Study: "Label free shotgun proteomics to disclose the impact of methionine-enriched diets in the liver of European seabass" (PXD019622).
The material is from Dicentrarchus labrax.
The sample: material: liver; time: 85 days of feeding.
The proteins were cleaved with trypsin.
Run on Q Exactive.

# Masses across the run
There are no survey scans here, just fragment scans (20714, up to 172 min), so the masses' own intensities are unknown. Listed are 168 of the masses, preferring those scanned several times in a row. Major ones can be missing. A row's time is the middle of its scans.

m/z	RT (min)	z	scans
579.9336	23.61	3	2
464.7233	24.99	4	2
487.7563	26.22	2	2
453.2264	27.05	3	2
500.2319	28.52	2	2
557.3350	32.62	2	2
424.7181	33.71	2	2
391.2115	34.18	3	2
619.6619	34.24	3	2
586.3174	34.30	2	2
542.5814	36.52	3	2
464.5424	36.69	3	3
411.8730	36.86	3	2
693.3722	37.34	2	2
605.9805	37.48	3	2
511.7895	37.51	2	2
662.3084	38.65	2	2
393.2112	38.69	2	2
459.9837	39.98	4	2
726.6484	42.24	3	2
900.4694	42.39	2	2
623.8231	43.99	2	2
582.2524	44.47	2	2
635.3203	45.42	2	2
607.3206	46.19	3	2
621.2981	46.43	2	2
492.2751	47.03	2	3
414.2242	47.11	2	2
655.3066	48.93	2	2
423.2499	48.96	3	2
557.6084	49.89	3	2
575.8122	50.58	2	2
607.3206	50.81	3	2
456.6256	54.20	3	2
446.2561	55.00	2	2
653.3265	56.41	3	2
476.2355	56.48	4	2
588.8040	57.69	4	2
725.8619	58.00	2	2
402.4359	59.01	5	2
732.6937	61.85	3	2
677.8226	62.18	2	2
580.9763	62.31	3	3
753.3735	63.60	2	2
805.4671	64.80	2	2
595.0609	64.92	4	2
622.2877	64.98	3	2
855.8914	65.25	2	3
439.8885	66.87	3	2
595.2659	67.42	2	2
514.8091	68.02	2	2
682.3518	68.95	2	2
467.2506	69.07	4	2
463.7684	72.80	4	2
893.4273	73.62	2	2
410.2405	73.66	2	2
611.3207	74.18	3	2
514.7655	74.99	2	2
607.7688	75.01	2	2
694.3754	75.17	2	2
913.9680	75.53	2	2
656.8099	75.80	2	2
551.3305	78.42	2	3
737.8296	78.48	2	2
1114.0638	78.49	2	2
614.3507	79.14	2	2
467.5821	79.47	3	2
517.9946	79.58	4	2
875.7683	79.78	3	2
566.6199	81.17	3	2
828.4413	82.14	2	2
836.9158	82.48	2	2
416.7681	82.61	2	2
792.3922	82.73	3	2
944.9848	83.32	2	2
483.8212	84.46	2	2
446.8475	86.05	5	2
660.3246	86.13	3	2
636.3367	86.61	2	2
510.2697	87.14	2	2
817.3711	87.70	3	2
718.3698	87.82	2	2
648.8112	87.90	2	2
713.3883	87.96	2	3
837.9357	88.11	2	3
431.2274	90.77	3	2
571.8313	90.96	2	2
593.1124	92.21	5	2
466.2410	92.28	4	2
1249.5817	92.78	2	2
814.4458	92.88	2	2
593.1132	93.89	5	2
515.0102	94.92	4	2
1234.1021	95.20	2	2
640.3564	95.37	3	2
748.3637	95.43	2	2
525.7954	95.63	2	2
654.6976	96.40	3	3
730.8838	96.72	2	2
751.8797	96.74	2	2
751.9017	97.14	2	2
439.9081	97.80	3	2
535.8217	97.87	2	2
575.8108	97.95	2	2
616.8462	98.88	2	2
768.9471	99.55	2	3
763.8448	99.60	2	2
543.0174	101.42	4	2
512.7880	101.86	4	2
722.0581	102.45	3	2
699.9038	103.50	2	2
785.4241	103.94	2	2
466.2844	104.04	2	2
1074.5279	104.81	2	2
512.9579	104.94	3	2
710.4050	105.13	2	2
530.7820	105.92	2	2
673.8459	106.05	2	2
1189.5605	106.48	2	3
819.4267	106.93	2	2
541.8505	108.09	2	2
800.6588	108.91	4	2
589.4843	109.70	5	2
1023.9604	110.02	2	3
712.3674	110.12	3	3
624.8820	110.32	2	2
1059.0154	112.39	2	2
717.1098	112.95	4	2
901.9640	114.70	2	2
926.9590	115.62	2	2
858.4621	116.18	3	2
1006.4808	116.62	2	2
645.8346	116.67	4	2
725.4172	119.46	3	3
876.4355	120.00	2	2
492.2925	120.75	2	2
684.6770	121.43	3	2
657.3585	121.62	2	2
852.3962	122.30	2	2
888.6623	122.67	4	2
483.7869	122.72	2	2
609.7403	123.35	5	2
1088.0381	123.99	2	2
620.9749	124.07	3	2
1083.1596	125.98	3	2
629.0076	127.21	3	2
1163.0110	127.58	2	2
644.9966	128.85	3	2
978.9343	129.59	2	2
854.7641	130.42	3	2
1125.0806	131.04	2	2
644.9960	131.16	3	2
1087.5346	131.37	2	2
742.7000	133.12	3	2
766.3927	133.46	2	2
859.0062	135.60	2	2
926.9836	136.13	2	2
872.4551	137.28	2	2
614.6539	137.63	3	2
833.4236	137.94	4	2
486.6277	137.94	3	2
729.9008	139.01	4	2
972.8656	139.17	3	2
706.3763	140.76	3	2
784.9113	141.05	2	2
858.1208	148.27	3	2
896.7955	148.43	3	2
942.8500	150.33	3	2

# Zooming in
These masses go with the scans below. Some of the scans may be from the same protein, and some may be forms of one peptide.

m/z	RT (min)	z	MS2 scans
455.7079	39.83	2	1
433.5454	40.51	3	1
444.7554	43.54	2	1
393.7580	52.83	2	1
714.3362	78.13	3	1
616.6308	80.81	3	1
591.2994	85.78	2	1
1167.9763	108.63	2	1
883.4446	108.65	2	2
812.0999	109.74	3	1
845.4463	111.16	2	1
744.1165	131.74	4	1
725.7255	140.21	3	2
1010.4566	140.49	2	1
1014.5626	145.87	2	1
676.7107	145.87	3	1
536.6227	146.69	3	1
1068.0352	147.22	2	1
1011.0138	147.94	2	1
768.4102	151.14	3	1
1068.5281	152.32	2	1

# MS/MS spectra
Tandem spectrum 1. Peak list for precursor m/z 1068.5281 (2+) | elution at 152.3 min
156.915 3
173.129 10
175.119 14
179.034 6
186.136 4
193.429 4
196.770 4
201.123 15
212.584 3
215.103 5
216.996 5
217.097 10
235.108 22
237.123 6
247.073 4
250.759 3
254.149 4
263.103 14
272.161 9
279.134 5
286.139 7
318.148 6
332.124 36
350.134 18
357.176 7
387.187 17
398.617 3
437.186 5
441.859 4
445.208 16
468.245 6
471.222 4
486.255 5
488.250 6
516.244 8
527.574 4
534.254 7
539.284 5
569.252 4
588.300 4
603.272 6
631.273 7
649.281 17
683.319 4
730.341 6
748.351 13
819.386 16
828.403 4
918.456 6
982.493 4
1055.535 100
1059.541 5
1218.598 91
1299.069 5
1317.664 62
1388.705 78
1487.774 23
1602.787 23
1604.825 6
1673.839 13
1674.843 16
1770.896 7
Assignment: N(deam)FSLADVAVYPSIC(cam)YLFR
Estimated probability: 0.99
Annotated peaks: {"173.129": "internal SL-CO", "175.119": "y(1)", "201.123": "internal SL", "215.103": "internal DV", "235.108": "a(2)", "254.149": "internal SLA-H2O", "263.103": "b(2)", "272.161": "internal SLA", "286.139": "internal ADV", "332.124": "b(3)-H2O", "350.134": "b(3)", "357.176": "internal ADVA", "387.187": "internal SLAD", "437.186": "internal IC(cam)Y", "445.208": "b(4)-H2O", "516.244": "b(5)-H2O", "534.254": "b(5)", "631.273": "b(6)-H2O", "649.281": "b(6)", "730.341": "b(7)-H2O", "748.351": "b(7)", "819.386": "b(8)", "918.456": "b(9)", "1055.535": "y(8)", "1218.598": "y(9)", "1317.664": "y(10)", "1388.705": "y(11)", "1487.774": "y(12)", "1602.787": "y(13)", "1673.839": "y(14)", "1674.843": "y(14) iso1"}

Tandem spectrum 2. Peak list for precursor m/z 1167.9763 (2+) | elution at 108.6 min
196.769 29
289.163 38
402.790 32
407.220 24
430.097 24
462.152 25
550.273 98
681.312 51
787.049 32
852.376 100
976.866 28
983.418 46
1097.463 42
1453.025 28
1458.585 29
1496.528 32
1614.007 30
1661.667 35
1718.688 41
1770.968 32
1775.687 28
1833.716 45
Assignment: LGGGMSGGGGFGGMDNMGNMGGFGGR
Estimated probability: 0.90
Annotated peaks: {"289.163": "y(3)", "550.273": "y(6)", "681.312": "y(7)", "852.376": "y(9)", "983.418": "y(10)", "1097.463": "y(11)", "1661.667": "y(17)", "1718.688": "y(18)", "1775.687": "y(19)"}

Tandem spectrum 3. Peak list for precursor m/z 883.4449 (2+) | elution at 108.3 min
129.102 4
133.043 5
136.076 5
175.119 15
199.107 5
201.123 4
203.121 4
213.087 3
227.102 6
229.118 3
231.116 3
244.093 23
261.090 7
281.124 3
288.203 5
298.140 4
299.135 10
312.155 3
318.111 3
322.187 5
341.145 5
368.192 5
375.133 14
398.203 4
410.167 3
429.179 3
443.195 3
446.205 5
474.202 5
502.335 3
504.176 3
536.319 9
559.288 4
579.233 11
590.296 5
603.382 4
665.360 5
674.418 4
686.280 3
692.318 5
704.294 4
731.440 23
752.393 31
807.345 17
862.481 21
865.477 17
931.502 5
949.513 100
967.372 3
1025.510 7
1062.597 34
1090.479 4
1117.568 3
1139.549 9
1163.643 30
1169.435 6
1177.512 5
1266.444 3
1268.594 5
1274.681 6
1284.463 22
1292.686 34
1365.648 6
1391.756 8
Assignment: no reliable match

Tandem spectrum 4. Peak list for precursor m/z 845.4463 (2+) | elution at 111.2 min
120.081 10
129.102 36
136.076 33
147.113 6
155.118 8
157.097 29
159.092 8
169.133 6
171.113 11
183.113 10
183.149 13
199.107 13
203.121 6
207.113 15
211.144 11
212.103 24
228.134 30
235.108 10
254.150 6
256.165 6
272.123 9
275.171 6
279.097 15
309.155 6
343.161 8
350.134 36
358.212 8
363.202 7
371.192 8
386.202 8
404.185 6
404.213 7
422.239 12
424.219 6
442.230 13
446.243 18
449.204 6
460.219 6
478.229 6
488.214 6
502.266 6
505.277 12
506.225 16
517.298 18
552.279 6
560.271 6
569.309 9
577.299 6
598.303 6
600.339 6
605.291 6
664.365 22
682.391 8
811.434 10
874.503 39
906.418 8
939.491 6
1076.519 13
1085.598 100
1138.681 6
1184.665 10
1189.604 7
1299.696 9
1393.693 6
Assignment: GVAYDVPNPIFLEQK
Estimated probability: 0.99
Annotated peaks: {"120.081": "imm. F", "129.102": "a(2)", "136.076": "imm. Y", "147.113": "y(1)", "157.097": "b(2)", "171.113": "internal VA", "183.149": "internal PI-CO", "207.113": "internal AY-CO", "211.144": "internal PI", "212.103": "internal PN", "228.134": "b(3)", "235.108": "internal AY", "275.171": "y(2)", "279.097": "internal YD", "309.155": "internal PNP", "350.134": "internal AYD", "358.212": "internal PIF", "371.192": "internal LEQ", "386.202": "y(3)-H2O", "404.213": "y(3)", "422.239": "internal PNPI", "449.204": "internal VAYD", "478.229": "a(5)", "488.214": "b(5)-H2O", "506.225": "b(5)", "517.298": "y(4)", "569.309": "internal PNPIF", "577.299": "a(6)", "600.339": "internal PIFLE", "605.291": "b(6)", "664.365": "y(5)", "682.391": "internal PNPIFL", "874.503": "y(7)", "1085.598": "y(9)", "1184.665": "y(10)", "1299.696": "y(11)"}

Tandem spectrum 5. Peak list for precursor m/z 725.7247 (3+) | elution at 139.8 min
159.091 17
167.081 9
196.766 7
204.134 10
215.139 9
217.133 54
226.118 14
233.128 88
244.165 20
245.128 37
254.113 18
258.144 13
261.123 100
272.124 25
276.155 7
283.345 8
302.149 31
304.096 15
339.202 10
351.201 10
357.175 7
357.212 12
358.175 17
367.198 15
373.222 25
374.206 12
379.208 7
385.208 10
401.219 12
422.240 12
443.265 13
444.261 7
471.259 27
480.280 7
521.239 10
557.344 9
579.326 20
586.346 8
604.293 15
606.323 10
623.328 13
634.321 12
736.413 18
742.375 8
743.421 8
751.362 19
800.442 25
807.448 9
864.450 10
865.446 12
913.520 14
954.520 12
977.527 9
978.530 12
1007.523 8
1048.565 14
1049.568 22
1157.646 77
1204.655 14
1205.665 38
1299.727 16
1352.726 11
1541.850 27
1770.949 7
Assignment: YPPYIPSSIPFLGHAIAFGK
Estimated probability: 0.99
Annotated peaks: {"204.134": "y(2)", "233.128": "a(2)", "254.113": "internal PSS-H2O", "261.123": "b(2)", "272.124": "internal PSS", "351.201": "y(3)", "358.175": "b(3)", "374.206": "internal PYI", "379.208": "internal LGHA", "385.208": "internal IPSS", "422.240": "y(4)", "471.259": "internal PPYI", "521.239": "b(4)", "579.326": "y(11)++", "623.328": "internal PFLGHA", "634.321": "b(5)", "743.421": "y(7)", "800.442": "y(8)", "913.520": "y(9)", "977.527": "b(18)-H2O++", "1157.646": "y(11)", "1541.850": "y(15)"}

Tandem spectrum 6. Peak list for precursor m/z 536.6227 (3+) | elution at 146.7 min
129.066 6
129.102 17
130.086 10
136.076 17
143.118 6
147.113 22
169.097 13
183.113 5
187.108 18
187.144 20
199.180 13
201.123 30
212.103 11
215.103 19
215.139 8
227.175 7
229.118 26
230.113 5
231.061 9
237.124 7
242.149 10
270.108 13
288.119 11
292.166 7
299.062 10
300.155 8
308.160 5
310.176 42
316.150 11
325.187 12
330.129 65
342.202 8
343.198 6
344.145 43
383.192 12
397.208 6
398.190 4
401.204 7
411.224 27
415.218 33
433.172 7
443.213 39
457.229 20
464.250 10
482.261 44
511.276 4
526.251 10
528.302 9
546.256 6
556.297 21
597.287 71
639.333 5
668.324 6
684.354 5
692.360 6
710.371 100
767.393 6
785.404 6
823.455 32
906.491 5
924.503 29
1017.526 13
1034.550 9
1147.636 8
Assignment: VDDILQTLIDATYK
Estimated probability: 0.99
Annotated peaks: {"129.102": "y(1)-H2O", "130.086": "y(1)-NH3", "136.076": "imm. Y", "147.113": "y(1)", "187.108": "a(2)", "187.144": "internal TL-CO", "199.180": "internal IL-CO", "201.123": "internal DI-CO", "212.103": "internal QT-H2O", "215.103": "b(2)", "215.139": "internal TL", "227.175": "internal IL", "229.118": "internal DI", "230.113": "internal QT", "231.061": "internal DD", "242.149": "internal LQ", "270.108": "internal DAT-H2O", "288.119": "internal DAT", "292.166": "y(2)-H2O", "300.155": "internal IDA", "310.176": "y(2)", "325.187": "internal LQT-H2O", "330.129": "b(3)", "342.202": "internal DIL", "343.198": "internal LQT", "344.145": "internal DDI", "401.204": "internal IDAT", "411.224": "y(3)", "415.218": "a(4)", "443.213": "b(4)", "457.229": "internal DDIL", "464.250": "y(4)-H2O", "482.261": "y(4)", "528.302": "a(5)", "556.297": "b(5)", "597.287": "y(5)", "684.354": "b(6)", "692.360": "y(6)-H2O", "710.371": "y(6)", "767.393": "b(7)-H2O", "785.404": "b(7)", "823.455": "y(7)", "906.491": "y(8)-H2O", "924.503": "y(8)", "1034.550": "y(9)-H2O", "1147.636": "y(10)-H2O"}

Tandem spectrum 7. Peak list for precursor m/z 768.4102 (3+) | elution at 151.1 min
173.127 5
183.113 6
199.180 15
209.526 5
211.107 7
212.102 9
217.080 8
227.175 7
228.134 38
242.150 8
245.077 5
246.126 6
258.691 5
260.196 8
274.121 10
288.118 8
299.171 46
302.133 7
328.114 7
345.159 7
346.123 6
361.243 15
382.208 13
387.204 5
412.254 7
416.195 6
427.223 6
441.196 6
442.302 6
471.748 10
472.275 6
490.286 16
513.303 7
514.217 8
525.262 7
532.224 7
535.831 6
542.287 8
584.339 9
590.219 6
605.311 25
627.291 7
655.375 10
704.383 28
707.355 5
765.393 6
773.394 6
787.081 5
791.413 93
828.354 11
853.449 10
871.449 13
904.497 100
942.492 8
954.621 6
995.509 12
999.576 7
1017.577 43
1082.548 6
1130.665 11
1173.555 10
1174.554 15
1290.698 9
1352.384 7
Assignment: INALTAASEAAC(cam)LILSVDETIK
Estimated probability: 0.99
Annotated peaks: {"199.180": "internal LI-CO", "211.107": "b(2)-NH3", "217.080": "internal SE", "227.175": "internal LI", "228.134": "b(2)", "245.077": "internal DE", "246.126": "internal C(cam)L-CO", "260.196": "y(2)", "274.121": "internal C(cam)L", "288.118": "internal ASE", "299.171": "b(3)", "302.133": "internal SVD", "328.114": "internal DET-H2O", "345.159": "internal AC(cam)L", "346.123": "internal DET", "361.243": "y(3)", "387.204": "y(7)-H2O++", "412.254": "b(4)", "416.195": "internal AAC(cam)L", "472.275": "y(4)-H2O", "490.286": "y(4)", "513.303": "b(5)", "584.339": "b(6)", "605.311": "y(5)", "655.375": "b(7)", "704.383": "y(6)", "773.394": "y(7)-H2O", "791.413": "y(7)", "853.449": "b(9)-H2O", "871.449": "b(9)", "904.497": "y(8)", "942.492": "b(10)", "995.509": "b(11)-H2O", "999.576": "y(9)-H2O", "1017.577": "y(9)", "1130.665": "y(10)", "1173.555": "b(12)", "1290.698": "y(11)"}

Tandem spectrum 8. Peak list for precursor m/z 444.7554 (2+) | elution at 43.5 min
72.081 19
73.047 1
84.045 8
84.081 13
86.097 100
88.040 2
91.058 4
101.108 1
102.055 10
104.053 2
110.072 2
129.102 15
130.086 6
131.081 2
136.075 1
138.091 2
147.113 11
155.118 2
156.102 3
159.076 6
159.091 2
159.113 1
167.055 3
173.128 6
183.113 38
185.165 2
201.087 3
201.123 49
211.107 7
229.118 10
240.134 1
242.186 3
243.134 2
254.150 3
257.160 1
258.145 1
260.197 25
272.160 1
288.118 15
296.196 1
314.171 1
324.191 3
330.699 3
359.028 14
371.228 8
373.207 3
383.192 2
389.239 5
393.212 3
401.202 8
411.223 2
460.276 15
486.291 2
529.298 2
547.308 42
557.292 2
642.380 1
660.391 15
Assignment: EVLSAELK
Estimated probability: 0.99
Annotated peaks: {"72.081": "imm. V", "84.045": "imm. E-H2O", "84.081": "imm. K-NH3", "86.097": "imm. L/I", "101.108": "imm. K", "102.055": "a(1)", "129.102": "y(1)-H2O", "130.086": "y(1)-NH3", "131.081": "internal SA-CO", "147.113": "y(1)", "159.076": "internal SA", "201.087": "internal AE", "201.123": "a(2)", "211.107": "b(2)-H2O", "229.118": "b(2)", "242.186": "y(2)-H2O", "243.134": "internal EL", "254.150": "internal LSA-H2O", "260.197": "y(2)", "272.160": "internal LSA", "288.118": "internal SAE", "314.171": "internal AEL", "324.191": "b(3)-H2O", "330.699": "y(6)++", "371.228": "y(3)-H2O", "389.239": "y(3)", "401.202": "internal LSAE", "411.223": "b(4)-H2O", "460.276": "y(4)", "529.298": "y(5)-H2O", "547.308": "y(5)", "642.380": "y(6)-H2O", "660.391": "y(6)"}

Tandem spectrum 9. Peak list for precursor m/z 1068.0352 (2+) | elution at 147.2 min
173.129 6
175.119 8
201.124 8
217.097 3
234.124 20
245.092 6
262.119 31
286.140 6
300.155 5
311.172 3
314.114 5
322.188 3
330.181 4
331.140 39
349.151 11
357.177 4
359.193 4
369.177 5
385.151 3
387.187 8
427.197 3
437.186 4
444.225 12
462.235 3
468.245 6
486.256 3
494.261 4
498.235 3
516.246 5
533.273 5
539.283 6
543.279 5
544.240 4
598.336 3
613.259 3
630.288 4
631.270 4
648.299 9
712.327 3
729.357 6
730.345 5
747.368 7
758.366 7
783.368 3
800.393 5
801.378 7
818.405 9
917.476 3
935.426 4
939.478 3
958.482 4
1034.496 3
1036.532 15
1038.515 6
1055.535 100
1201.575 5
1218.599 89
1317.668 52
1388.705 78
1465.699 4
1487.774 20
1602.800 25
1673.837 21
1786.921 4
Compared with scan 1, this peptide measures about 0.99 Da lighter. The peaks in common include that scan's y(1), y(8), y(9), y(10), y(11), y(12), y(13) and y(14). Shifted by that mass: that scan's b(2) to 262.119, b(3) to 349.151, b(5) to 533.273, b(6) to 648.299, b(7) to 747.368.
Assignment: NFSLADVAVYPSIC(cam)YLFR
Estimated probability: 0.99
Annotated peaks: {"173.129": "internal SL-CO", "175.119": "y(1)", "201.124": "internal SL", "234.124": "a(2)", "245.092": "b(2)-NH3", "262.119": "b(2)", "286.140": "internal ADV", "300.155": "internal LAD", "322.188": "y(2)", "331.140": "b(3)-H2O", "349.151": "b(3)", "357.177": "internal ADVA", "387.187": "internal SLAD", "437.186": "internal IC(cam)Y", "444.225": "b(4)-H2O", "462.235": "b(4)", "516.246": "b(5)-NH3", "533.273": "b(5)", "598.336": "y(4)", "630.288": "b(6)-H2O", "631.270": "b(6)-NH3", "648.299": "b(6)", "729.357": "b(7)-H2O", "730.345": "b(7)-NH3", "747.368": "b(7)", "758.366": "y(5)", "800.393": "b(8)-H2O", "801.378": "b(8)-NH3", "818.405": "b(8)", "917.476": "b(9)", "958.482": "y(7)", "1038.515": "y(8)-NH3", "1055.535": "y(8)", "1201.575": "y(9)-NH3", "1218.599": "y(9)", "1317.668": "y(10)", "1388.705": "y(11)", "1487.774": "y(12)", "1602.800": "y(13)", "1673.837": "y(14)", "1786.921": "y(15)"}

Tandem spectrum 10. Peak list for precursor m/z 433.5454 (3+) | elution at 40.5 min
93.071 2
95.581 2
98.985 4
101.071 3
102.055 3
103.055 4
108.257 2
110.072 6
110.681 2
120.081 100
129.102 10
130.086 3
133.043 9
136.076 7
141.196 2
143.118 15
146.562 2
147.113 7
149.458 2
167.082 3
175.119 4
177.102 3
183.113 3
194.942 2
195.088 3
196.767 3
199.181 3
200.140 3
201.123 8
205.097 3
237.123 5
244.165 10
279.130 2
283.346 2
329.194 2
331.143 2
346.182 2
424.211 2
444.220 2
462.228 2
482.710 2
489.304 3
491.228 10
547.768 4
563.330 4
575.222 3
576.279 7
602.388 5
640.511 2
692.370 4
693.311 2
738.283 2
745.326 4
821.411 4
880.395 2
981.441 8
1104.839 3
Assignment: FGLC(cam)EERYPK
Estimated probability: 0.99
Annotated peaks: {"102.055": "imm. E", "120.081": "imm. F", "129.102": "y(1)-H2O", "130.086": "y(1)-NH3", "133.043": "imm. C(cam)", "136.076": "imm. Y", "147.113": "y(1)", "177.102": "a(2)", "205.097": "b(2)", "244.165": "y(2)", "331.143": "internal GLC(cam)", "482.710": "y(7)-NH3++", "491.228": "y(7)++", "547.768": "y(8)++", "563.330": "y(4)", "575.222": "internal C(cam)EER", "576.279": "y(9)++", "692.370": "y(5)", "821.411": "y(6)", "981.441": "y(7)"}

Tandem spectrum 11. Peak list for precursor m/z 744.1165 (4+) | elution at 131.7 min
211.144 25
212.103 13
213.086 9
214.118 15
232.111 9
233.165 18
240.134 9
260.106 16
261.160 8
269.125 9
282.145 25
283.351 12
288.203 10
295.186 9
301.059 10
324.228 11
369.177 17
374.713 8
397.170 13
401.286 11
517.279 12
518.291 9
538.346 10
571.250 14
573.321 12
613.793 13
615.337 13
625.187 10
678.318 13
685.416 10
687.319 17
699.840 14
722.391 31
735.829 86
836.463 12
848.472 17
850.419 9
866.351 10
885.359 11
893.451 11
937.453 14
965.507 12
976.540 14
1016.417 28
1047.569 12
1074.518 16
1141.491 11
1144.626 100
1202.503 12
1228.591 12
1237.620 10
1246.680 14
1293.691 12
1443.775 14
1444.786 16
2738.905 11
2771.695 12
Assignment: EEGVDGDTVNMAVVNPTTPAQYFHLLR
Estimated probability: 0.90
Annotated peaks: {"261.160": "y(4)-NH3++", "288.203": "y(2)", "397.170": "b(4)-H2O", "401.286": "y(3)", "538.346": "y(4)", "685.416": "y(5)", "722.391": "y(12)++", "848.472": "y(6)", "976.540": "y(7)", "1016.417": "b(10)", "1047.569": "y(8)", "1144.626": "y(9)", "1443.775": "y(12)", "1444.786": "y(12) iso1"}

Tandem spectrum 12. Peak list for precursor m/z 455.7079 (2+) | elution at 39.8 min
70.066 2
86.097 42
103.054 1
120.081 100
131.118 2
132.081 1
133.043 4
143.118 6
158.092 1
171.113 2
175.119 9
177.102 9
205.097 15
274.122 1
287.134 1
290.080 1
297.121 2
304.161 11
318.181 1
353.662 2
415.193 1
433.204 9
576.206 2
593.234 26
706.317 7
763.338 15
Compared with scan 10, this peptide measures about 388.21 Da lighter. The peaks in common include that scan's b(2). Moved by the same mass, divided by the ion's charge: scan 10's y(4) to 175.119 (y(1) here), y(5) to 304.161 (y(2) here), y(6) to 433.204 (y(3) here), y(7) to 593.234 (y(4) here), y(7)++ to 297.121 (y(4)++ here).
Assignment: FGLC(cam)EER
Estimated probability: 0.99
Annotated peaks: {"86.097": "imm. L/I", "120.081": "imm. F", "133.043": "imm. C(cam)", "143.118": "internal GL-CO", "158.092": "y(1)-NH3", "171.113": "internal GL", "175.119": "y(1)", "177.102": "a(2)", "205.097": "b(2)", "274.122": "internal LC(cam)", "287.134": "y(2)-NH3", "290.080": "internal C(cam)E", "297.121": "y(4)++", "304.161": "y(2)", "318.181": "b(3)", "353.662": "y(5)++", "415.193": "y(3)-H2O", "433.204": "y(3)", "576.206": "y(4)-NH3", "593.234": "y(4)", "706.317": "y(5)", "763.338": "y(6)"}

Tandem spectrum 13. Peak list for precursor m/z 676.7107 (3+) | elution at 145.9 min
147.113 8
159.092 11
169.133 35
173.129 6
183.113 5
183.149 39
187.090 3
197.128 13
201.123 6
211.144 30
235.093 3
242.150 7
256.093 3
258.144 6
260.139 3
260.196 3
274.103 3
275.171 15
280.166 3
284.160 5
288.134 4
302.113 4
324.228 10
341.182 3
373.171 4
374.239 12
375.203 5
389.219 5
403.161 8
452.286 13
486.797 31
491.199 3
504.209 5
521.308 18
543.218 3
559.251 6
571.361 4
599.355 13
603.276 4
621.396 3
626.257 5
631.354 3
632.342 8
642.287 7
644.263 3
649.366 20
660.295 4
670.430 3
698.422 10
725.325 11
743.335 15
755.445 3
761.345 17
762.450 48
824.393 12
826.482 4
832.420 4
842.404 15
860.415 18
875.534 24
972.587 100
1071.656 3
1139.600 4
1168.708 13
Assignment: VTTWDTGVPVPLLQFVGAK
Estimated probability: 0.95
Annotated peaks: {"147.113": "y(1)", "159.092": "imm. W", "169.133": "internal VP-CO", "173.129": "a(2)", "183.113": "b(2)-H2O", "183.149": "internal PL-CO", "197.128": "internal VP", "201.123": "b(2)", "211.144": "internal PL", "242.150": "internal LQ", "256.093": "internal DTG-H2O", "258.144": "y(3)-NH3", "260.139": "internal TW-CO", "274.103": "internal DTG", "275.171": "y(3)", "284.160": "b(3)-H2O", "288.134": "internal TW", "302.113": "internal WD", "324.228": "internal PLL", "373.171": "internal DTGV", "374.239": "y(4)", "375.203": "internal QFV", "389.219": "internal LQF", "403.161": "internal TWD", "452.286": "internal PLLQ", "486.797": "y(9)++", "504.209": "internal TTWD", "521.308": "y(5)", "599.355": "internal PLLQF", "603.276": "b(5)", "632.342": "y(6)-NH3", "649.366": "y(6)", "698.422": "internal PLLQFV", "743.335": "b(7)-H2O", "761.345": "b(7)", "762.450": "y(7)", "832.420": "a(8)", "842.404": "b(8)-H2O", "860.415": "b(8)", "875.534": "y(8)", "972.587": "y(9)", "1071.656": "y(10)", "1168.708": "y(11)"}

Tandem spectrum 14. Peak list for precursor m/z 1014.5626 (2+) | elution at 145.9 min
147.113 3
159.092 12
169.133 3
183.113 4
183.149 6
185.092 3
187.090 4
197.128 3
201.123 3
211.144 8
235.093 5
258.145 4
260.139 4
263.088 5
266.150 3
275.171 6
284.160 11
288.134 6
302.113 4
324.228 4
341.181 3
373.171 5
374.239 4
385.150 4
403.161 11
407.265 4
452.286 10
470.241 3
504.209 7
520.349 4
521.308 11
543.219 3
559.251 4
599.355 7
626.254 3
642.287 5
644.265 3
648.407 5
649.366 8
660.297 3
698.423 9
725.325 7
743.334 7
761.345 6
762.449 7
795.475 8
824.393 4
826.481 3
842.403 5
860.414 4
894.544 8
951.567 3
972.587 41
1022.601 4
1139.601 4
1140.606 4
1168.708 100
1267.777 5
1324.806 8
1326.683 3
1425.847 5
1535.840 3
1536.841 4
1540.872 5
The same neutral mass as scan 13, in a different charge state and at about the same time. The peaks in common include scan 13's y(1), y(3), y(4), y(5), y(6), y(7), y(9) and y(11).
Assignment: VTTWDTGVPVPLLQFVGAK
Estimated probability: 0.99
Annotated peaks: {"147.113": "y(1)", "159.092": "imm. W", "169.133": "internal VP-CO", "183.113": "b(2)-H2O", "183.149": "internal PL-CO", "197.128": "internal VP", "201.123": "b(2)", "211.144": "internal PL", "258.145": "y(3)-NH3", "260.139": "internal TW-CO", "275.171": "y(3)", "284.160": "b(3)-H2O", "288.134": "internal TW", "302.113": "internal WD", "324.228": "internal PLL", "373.171": "internal DTGV", "374.239": "y(4)", "385.150": "internal TWD-H2O", "403.161": "internal TWD", "407.265": "internal PVPL", "452.286": "internal PLLQ", "470.241": "b(4)-H2O", "504.209": "internal TTWD", "520.349": "internal PVPLL", "521.308": "y(5)", "599.355": "internal PLLQF", "648.407": "internal PVPLLQ", "649.366": "y(6)", "698.423": "internal PLLQFV", "743.334": "b(7)-H2O", "761.345": "b(7)", "762.449": "y(7)", "842.403": "b(8)-H2O", "860.414": "b(8)", "972.587": "y(9)", "1168.708": "y(11)", "1267.777": "y(12)", "1324.806": "y(13)", "1425.847": "y(14)", "1540.872": "y(15)"}

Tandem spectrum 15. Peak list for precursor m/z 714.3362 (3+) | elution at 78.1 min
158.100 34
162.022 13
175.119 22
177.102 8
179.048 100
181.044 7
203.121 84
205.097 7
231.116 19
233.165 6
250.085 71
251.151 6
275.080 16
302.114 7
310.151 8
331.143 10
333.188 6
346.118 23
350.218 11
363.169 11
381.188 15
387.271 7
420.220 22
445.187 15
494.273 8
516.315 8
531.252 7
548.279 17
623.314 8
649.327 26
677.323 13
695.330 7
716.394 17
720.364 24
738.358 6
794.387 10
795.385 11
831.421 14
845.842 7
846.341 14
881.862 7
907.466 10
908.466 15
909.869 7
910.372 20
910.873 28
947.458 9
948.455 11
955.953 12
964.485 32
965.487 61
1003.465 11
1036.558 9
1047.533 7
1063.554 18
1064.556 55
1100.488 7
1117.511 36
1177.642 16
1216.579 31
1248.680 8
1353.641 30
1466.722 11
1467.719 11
Assignment: MVNC(cam)AVIHVNGDDAEEVLR
Estimated probability: 0.90
Annotated peaks: {"175.119": "y(1)", "203.121": "a(2)", "231.116": "b(2)", "331.143": "internal C(cam)AV", "346.118": "internal NC(cam)A", "350.218": "internal VIH", "387.271": "y(3)", "445.187": "internal VNC(cam)A", "516.315": "y(4)", "677.323": "y(12)++", "716.394": "y(6)", "831.421": "y(7)", "955.953": "y(17)++", "1003.465": "y(9)", "1100.488": "y(10)-NH3", "1117.511": "y(10)", "1216.579": "y(11)", "1353.641": "y(12)", "1466.722": "y(13)", "1467.719": "y(13) iso1"}

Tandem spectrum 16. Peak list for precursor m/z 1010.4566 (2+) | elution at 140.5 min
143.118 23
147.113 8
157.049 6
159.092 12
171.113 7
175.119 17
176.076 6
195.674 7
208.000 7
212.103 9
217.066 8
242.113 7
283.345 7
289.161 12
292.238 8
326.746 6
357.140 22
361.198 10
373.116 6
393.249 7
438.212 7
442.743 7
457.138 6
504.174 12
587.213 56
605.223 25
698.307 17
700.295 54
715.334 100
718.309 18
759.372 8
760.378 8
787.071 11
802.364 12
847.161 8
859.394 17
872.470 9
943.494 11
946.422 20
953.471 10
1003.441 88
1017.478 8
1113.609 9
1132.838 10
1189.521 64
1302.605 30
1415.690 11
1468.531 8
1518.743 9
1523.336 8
Assignment: (ac)-AQDM(ox)TLLWGSGSPPC(cam)WR
Estimated probability: 0.99
Annotated peaks: {"159.092": "imm. W", "175.119": "y(1)", "242.113": "b(2)", "357.140": "b(3)", "361.198": "y(2)", "504.174": "b(4)", "587.213": "b(5)-H2O", "605.223": "b(5)", "698.307": "y(5)-NH3", "700.295": "b(6)-H2O", "715.334": "y(5)", "718.309": "b(6)", "802.364": "y(6)", "859.394": "y(7)", "946.422": "y(8)", "953.471": "b(8)-CH4SO", "1003.441": "y(9)", "1017.478": "b(8)", "1189.521": "y(10)", "1302.605": "y(11)", "1415.690": "y(12)"}

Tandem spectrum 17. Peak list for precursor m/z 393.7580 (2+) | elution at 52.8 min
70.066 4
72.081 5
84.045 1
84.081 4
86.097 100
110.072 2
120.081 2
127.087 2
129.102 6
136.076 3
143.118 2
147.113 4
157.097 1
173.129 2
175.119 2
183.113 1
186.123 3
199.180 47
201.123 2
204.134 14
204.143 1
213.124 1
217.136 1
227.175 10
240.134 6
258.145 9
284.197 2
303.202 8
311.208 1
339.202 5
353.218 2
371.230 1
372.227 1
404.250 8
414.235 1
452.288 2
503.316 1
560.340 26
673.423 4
Assignment: LLGVTVGK
Estimated probability: 0.99
Annotated peaks: {"72.081": "imm. V", "84.081": "imm. K-NH3", "86.097": "imm. L/I", "129.102": "y(1)-H2O", "147.113": "y(1)", "157.097": "internal GV", "173.129": "internal VT-CO", "183.113": "internal VT-H2O", "186.123": "y(2)-H2O", "199.180": "a(2)", "201.123": "internal VT", "204.134": "y(2)", "227.175": "b(2)", "240.134": "internal GVT-H2O", "258.145": "internal GVT", "284.197": "b(3)", "303.202": "y(3)", "371.230": "internal LGVT", "404.250": "y(4)", "503.316": "y(5)", "560.340": "y(6)", "673.423": "y(7)"}

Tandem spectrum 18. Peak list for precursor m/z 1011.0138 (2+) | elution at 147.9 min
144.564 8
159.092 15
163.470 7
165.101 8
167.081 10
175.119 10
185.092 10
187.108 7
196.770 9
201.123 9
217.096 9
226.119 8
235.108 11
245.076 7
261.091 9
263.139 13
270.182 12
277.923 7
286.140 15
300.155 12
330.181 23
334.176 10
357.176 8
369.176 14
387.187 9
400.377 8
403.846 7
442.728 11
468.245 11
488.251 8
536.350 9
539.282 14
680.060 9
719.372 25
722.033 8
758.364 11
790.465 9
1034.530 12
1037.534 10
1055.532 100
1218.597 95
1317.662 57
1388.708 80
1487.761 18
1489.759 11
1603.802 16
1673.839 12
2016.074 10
Compared with scan 9, this peptide measures about 114.04 Da lighter. Shared peaks include scan 9's y(1), y(5), y(8), y(9), y(10), y(11), y(12) and y(14). Moved by the same mass: that scan's b(3) to 235.108 (b(2) here).
Assignment: FSLADVAVYPSIC(cam)YLFR
Estimated probability: 0.99
Annotated peaks: {"167.081": "internal PS-H2O", "175.119": "y(1)", "185.092": "internal PS", "201.123": "internal SL", "217.096": "b(2)-H2O", "235.108": "b(2)", "263.139": "internal VY", "270.182": "internal VAV", "286.140": "internal ADV", "300.155": "internal LAD", "330.181": "b(3)-H2O", "334.176": "internal AVY", "357.176": "internal ADVA", "387.187": "internal SLAD", "758.364": "y(5)", "1037.534": "y(8)-H2O", "1055.532": "y(8)", "1218.597": "y(9)", "1317.662": "y(10)", "1388.708": "y(11)", "1487.761": "y(12)", "1673.839": "y(14)"}

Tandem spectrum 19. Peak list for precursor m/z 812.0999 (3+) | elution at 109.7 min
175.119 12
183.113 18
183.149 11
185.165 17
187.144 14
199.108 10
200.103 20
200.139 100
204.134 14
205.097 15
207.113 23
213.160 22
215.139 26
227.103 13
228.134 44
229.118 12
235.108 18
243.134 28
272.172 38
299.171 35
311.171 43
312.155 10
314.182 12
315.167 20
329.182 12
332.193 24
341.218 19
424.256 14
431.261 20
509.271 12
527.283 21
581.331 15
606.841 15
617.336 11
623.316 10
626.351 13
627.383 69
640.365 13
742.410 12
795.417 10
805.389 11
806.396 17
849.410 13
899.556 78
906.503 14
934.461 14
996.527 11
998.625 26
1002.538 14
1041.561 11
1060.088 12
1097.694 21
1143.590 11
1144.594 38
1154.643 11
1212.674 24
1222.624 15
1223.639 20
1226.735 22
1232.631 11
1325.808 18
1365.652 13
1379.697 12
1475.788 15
Assignment: unknown
Part of the spectrum fits: QAVVEVVPSASALIIK/2 at m/z 812.49, with b(2) 200.103, b(3) 299.171, b(5) 527.283, b(6) 626.351, y(9) 899.556, y(10) 998.625, y(11) 1097.694, y(12) 1226.735, y(13) 1325.808

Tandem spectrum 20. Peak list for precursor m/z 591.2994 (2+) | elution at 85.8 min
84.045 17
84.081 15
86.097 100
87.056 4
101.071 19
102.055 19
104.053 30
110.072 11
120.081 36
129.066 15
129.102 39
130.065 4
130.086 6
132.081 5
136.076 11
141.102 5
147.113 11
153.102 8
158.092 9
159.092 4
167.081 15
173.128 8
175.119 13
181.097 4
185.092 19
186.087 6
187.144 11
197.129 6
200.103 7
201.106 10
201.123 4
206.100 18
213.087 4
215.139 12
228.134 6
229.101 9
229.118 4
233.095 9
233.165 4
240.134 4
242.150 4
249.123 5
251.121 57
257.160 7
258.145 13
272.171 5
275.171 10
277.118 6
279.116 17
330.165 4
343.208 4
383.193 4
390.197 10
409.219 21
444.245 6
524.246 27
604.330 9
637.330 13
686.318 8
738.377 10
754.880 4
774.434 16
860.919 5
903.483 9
Assignment: MFEGLTLN(deam)QK
Estimated probability: 0.99
Annotated peaks: {"84.045": "imm. E-H2O", "84.081": "imm. K-NH3", "86.097": "imm. L/I", "101.071": "imm. Q", "102.055": "imm. E", "104.053": "imm. M", "120.081": "imm. F", "129.102": "y(1)-H2O", "130.086": "y(1)-NH3", "147.113": "y(1)", "251.121": "a(2)", "257.160": "y(2)-H2O", "258.145": "y(2)-NH3", "275.171": "y(2)", "279.116": "b(2)", "330.165": "internal TLN(deam)", "390.197": "y(3)", "604.330": "y(5)", "774.434": "y(7)", "903.483": "y(8)"}

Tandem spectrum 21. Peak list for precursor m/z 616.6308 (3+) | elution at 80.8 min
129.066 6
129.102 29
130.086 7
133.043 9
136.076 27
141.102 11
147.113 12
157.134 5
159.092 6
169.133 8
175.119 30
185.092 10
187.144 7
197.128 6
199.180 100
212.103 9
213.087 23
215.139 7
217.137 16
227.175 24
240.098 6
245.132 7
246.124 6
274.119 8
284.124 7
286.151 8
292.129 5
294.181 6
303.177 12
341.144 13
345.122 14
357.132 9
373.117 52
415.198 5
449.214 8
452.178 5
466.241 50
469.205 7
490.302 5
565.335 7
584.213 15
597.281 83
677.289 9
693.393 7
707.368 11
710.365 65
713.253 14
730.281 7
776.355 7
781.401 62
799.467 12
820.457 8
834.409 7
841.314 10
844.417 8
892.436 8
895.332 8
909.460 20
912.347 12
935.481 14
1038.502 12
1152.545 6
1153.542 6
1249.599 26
Assignment: LIPDC(cam)PNEQALMYQR
Estimated probability: 0.99
Annotated peaks: {"133.043": "imm. C(cam)", "136.076": "imm. Y", "175.119": "y(1)", "185.092": "internal PD-CO", "199.180": "a(2)", "212.103": "internal PN", "213.087": "internal PD", "217.137": "internal LM-CO", "227.175": "b(2)", "245.132": "internal LM", "286.151": "y(2)-NH3", "292.129": "internal YQ", "303.177": "y(2)", "341.144": "internal PNE", "373.117": "internal PDC(cam)", "449.214": "y(3)-NH3", "466.241": "y(3)", "469.205": "internal PNEQ", "584.213": "internal PDC(cam)PN", "597.281": "y(4)", "710.365": "y(5)", "713.253": "internal PDC(cam)PNE", "781.401": "y(6)", "892.436": "y(7)-NH3", "909.460": "y(7)", "1038.502": "y(8)", "1152.545": "y(9)", "1153.542": "y(9) iso1", "1249.599": "y(10)"}

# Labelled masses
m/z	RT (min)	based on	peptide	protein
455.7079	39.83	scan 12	FGLC(cam)EER	Glutathione S-transferase rho (A0A8P4G7K0)
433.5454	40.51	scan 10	FGLC(cam)EERYPK	Glutathione S-transferase rho (A0A8P4G7K0)
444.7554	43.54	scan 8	EVLSAELK	Glutathione S-transferase rho (A0A8P4G7K0)
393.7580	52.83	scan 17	LLGVTVGK	Lanosterol 14-alpha demethylase (A0A8P4K4J6)
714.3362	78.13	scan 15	MVNC(cam)AVIHVNGDDAEEVLR	2-oxoadipate dehydrogenase complex component E1 (A0A8C4IHJ2)
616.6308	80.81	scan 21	LIPDC(cam)PNEQALMYQR	Glutathione S-transferase rho (A0A8P4G7K0)
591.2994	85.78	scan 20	MFEGLTLN(deam)QK	Glutathione S-transferase rho (A0A8P4G7K0)
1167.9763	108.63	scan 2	LGGGMSGGGGFGGMDNMGNMGGFGGR	myef2
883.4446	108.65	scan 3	unlabelled	-
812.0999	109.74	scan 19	unlabelled	-
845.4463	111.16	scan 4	GVAYDVPNPIFLEQK	Lanosterol 14-alpha demethylase (A0A8P4K4J6)
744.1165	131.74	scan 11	EEGVDGDTVNMAVVNPTTPAQYFHLLR	2-oxoadipate dehydrogenase complex component E1 (A0A8C4IHJ2)
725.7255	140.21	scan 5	YPPYIPSSIPFLGHAIAFGK	Lanosterol 14-alpha demethylase (A0A8P4K4J6)
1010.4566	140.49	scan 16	(ac)-AQDM(ox)TLLWGSGSPPC(cam)WR	Glutathione S-transferase rho (A0A8P4G7K0)
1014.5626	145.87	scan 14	VTTWDTGVPVPLLQFVGAK	2-oxoadipate dehydrogenase complex component E1 (A0A8C4IHJ2)
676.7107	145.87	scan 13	VTTWDTGVPVPLLQFVGAK	2-oxoadipate dehydrogenase complex component E1 (A0A8C4IHJ2)
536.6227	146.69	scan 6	VDDILQTLIDATYK	Lanosterol 14-alpha demethylase (A0A8P4K4J6)
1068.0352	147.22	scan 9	NFSLADVAVYPSIC(cam)YLFR	Glutathione S-transferase rho (A0A8P4G7K0)
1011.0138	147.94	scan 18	FSLADVAVYPSIC(cam)YLFR	Glutathione S-transferase rho (A0A8P4G7K0)
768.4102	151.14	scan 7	INALTAASEAAC(cam)LILSVDETIK	cct7
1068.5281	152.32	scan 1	N(deam)FSLADVAVYPSIC(cam)YLFR	Glutathione S-transferase rho (A0A8P4G7K0)

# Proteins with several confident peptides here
- Scans 1, 8, 9, 10, 12, 16, 18, 20 and 21: 8 peptides of Glutathione S-transferase rho (A0A8P4G7K0). These scans cover residues 2-18, 66-90, 116-123 and 141-168 of its 203 residues.
- Scans 4, 5, 6 and 17: 4 peptides of Lanosterol 14-alpha demethylase (A0A8P4K4J6). These scans cover residues 19-26, 63-82, 145-159 and 281-294 of its 506 residues.
- Scans 11, 13, 14 and 15: 3 peptides of 2-oxoadipate dehydrogenase complex component E1 (A0A8C4IHJ2). These scans cover residues 396-414, 526-544 and 731-757 of its 925 residues.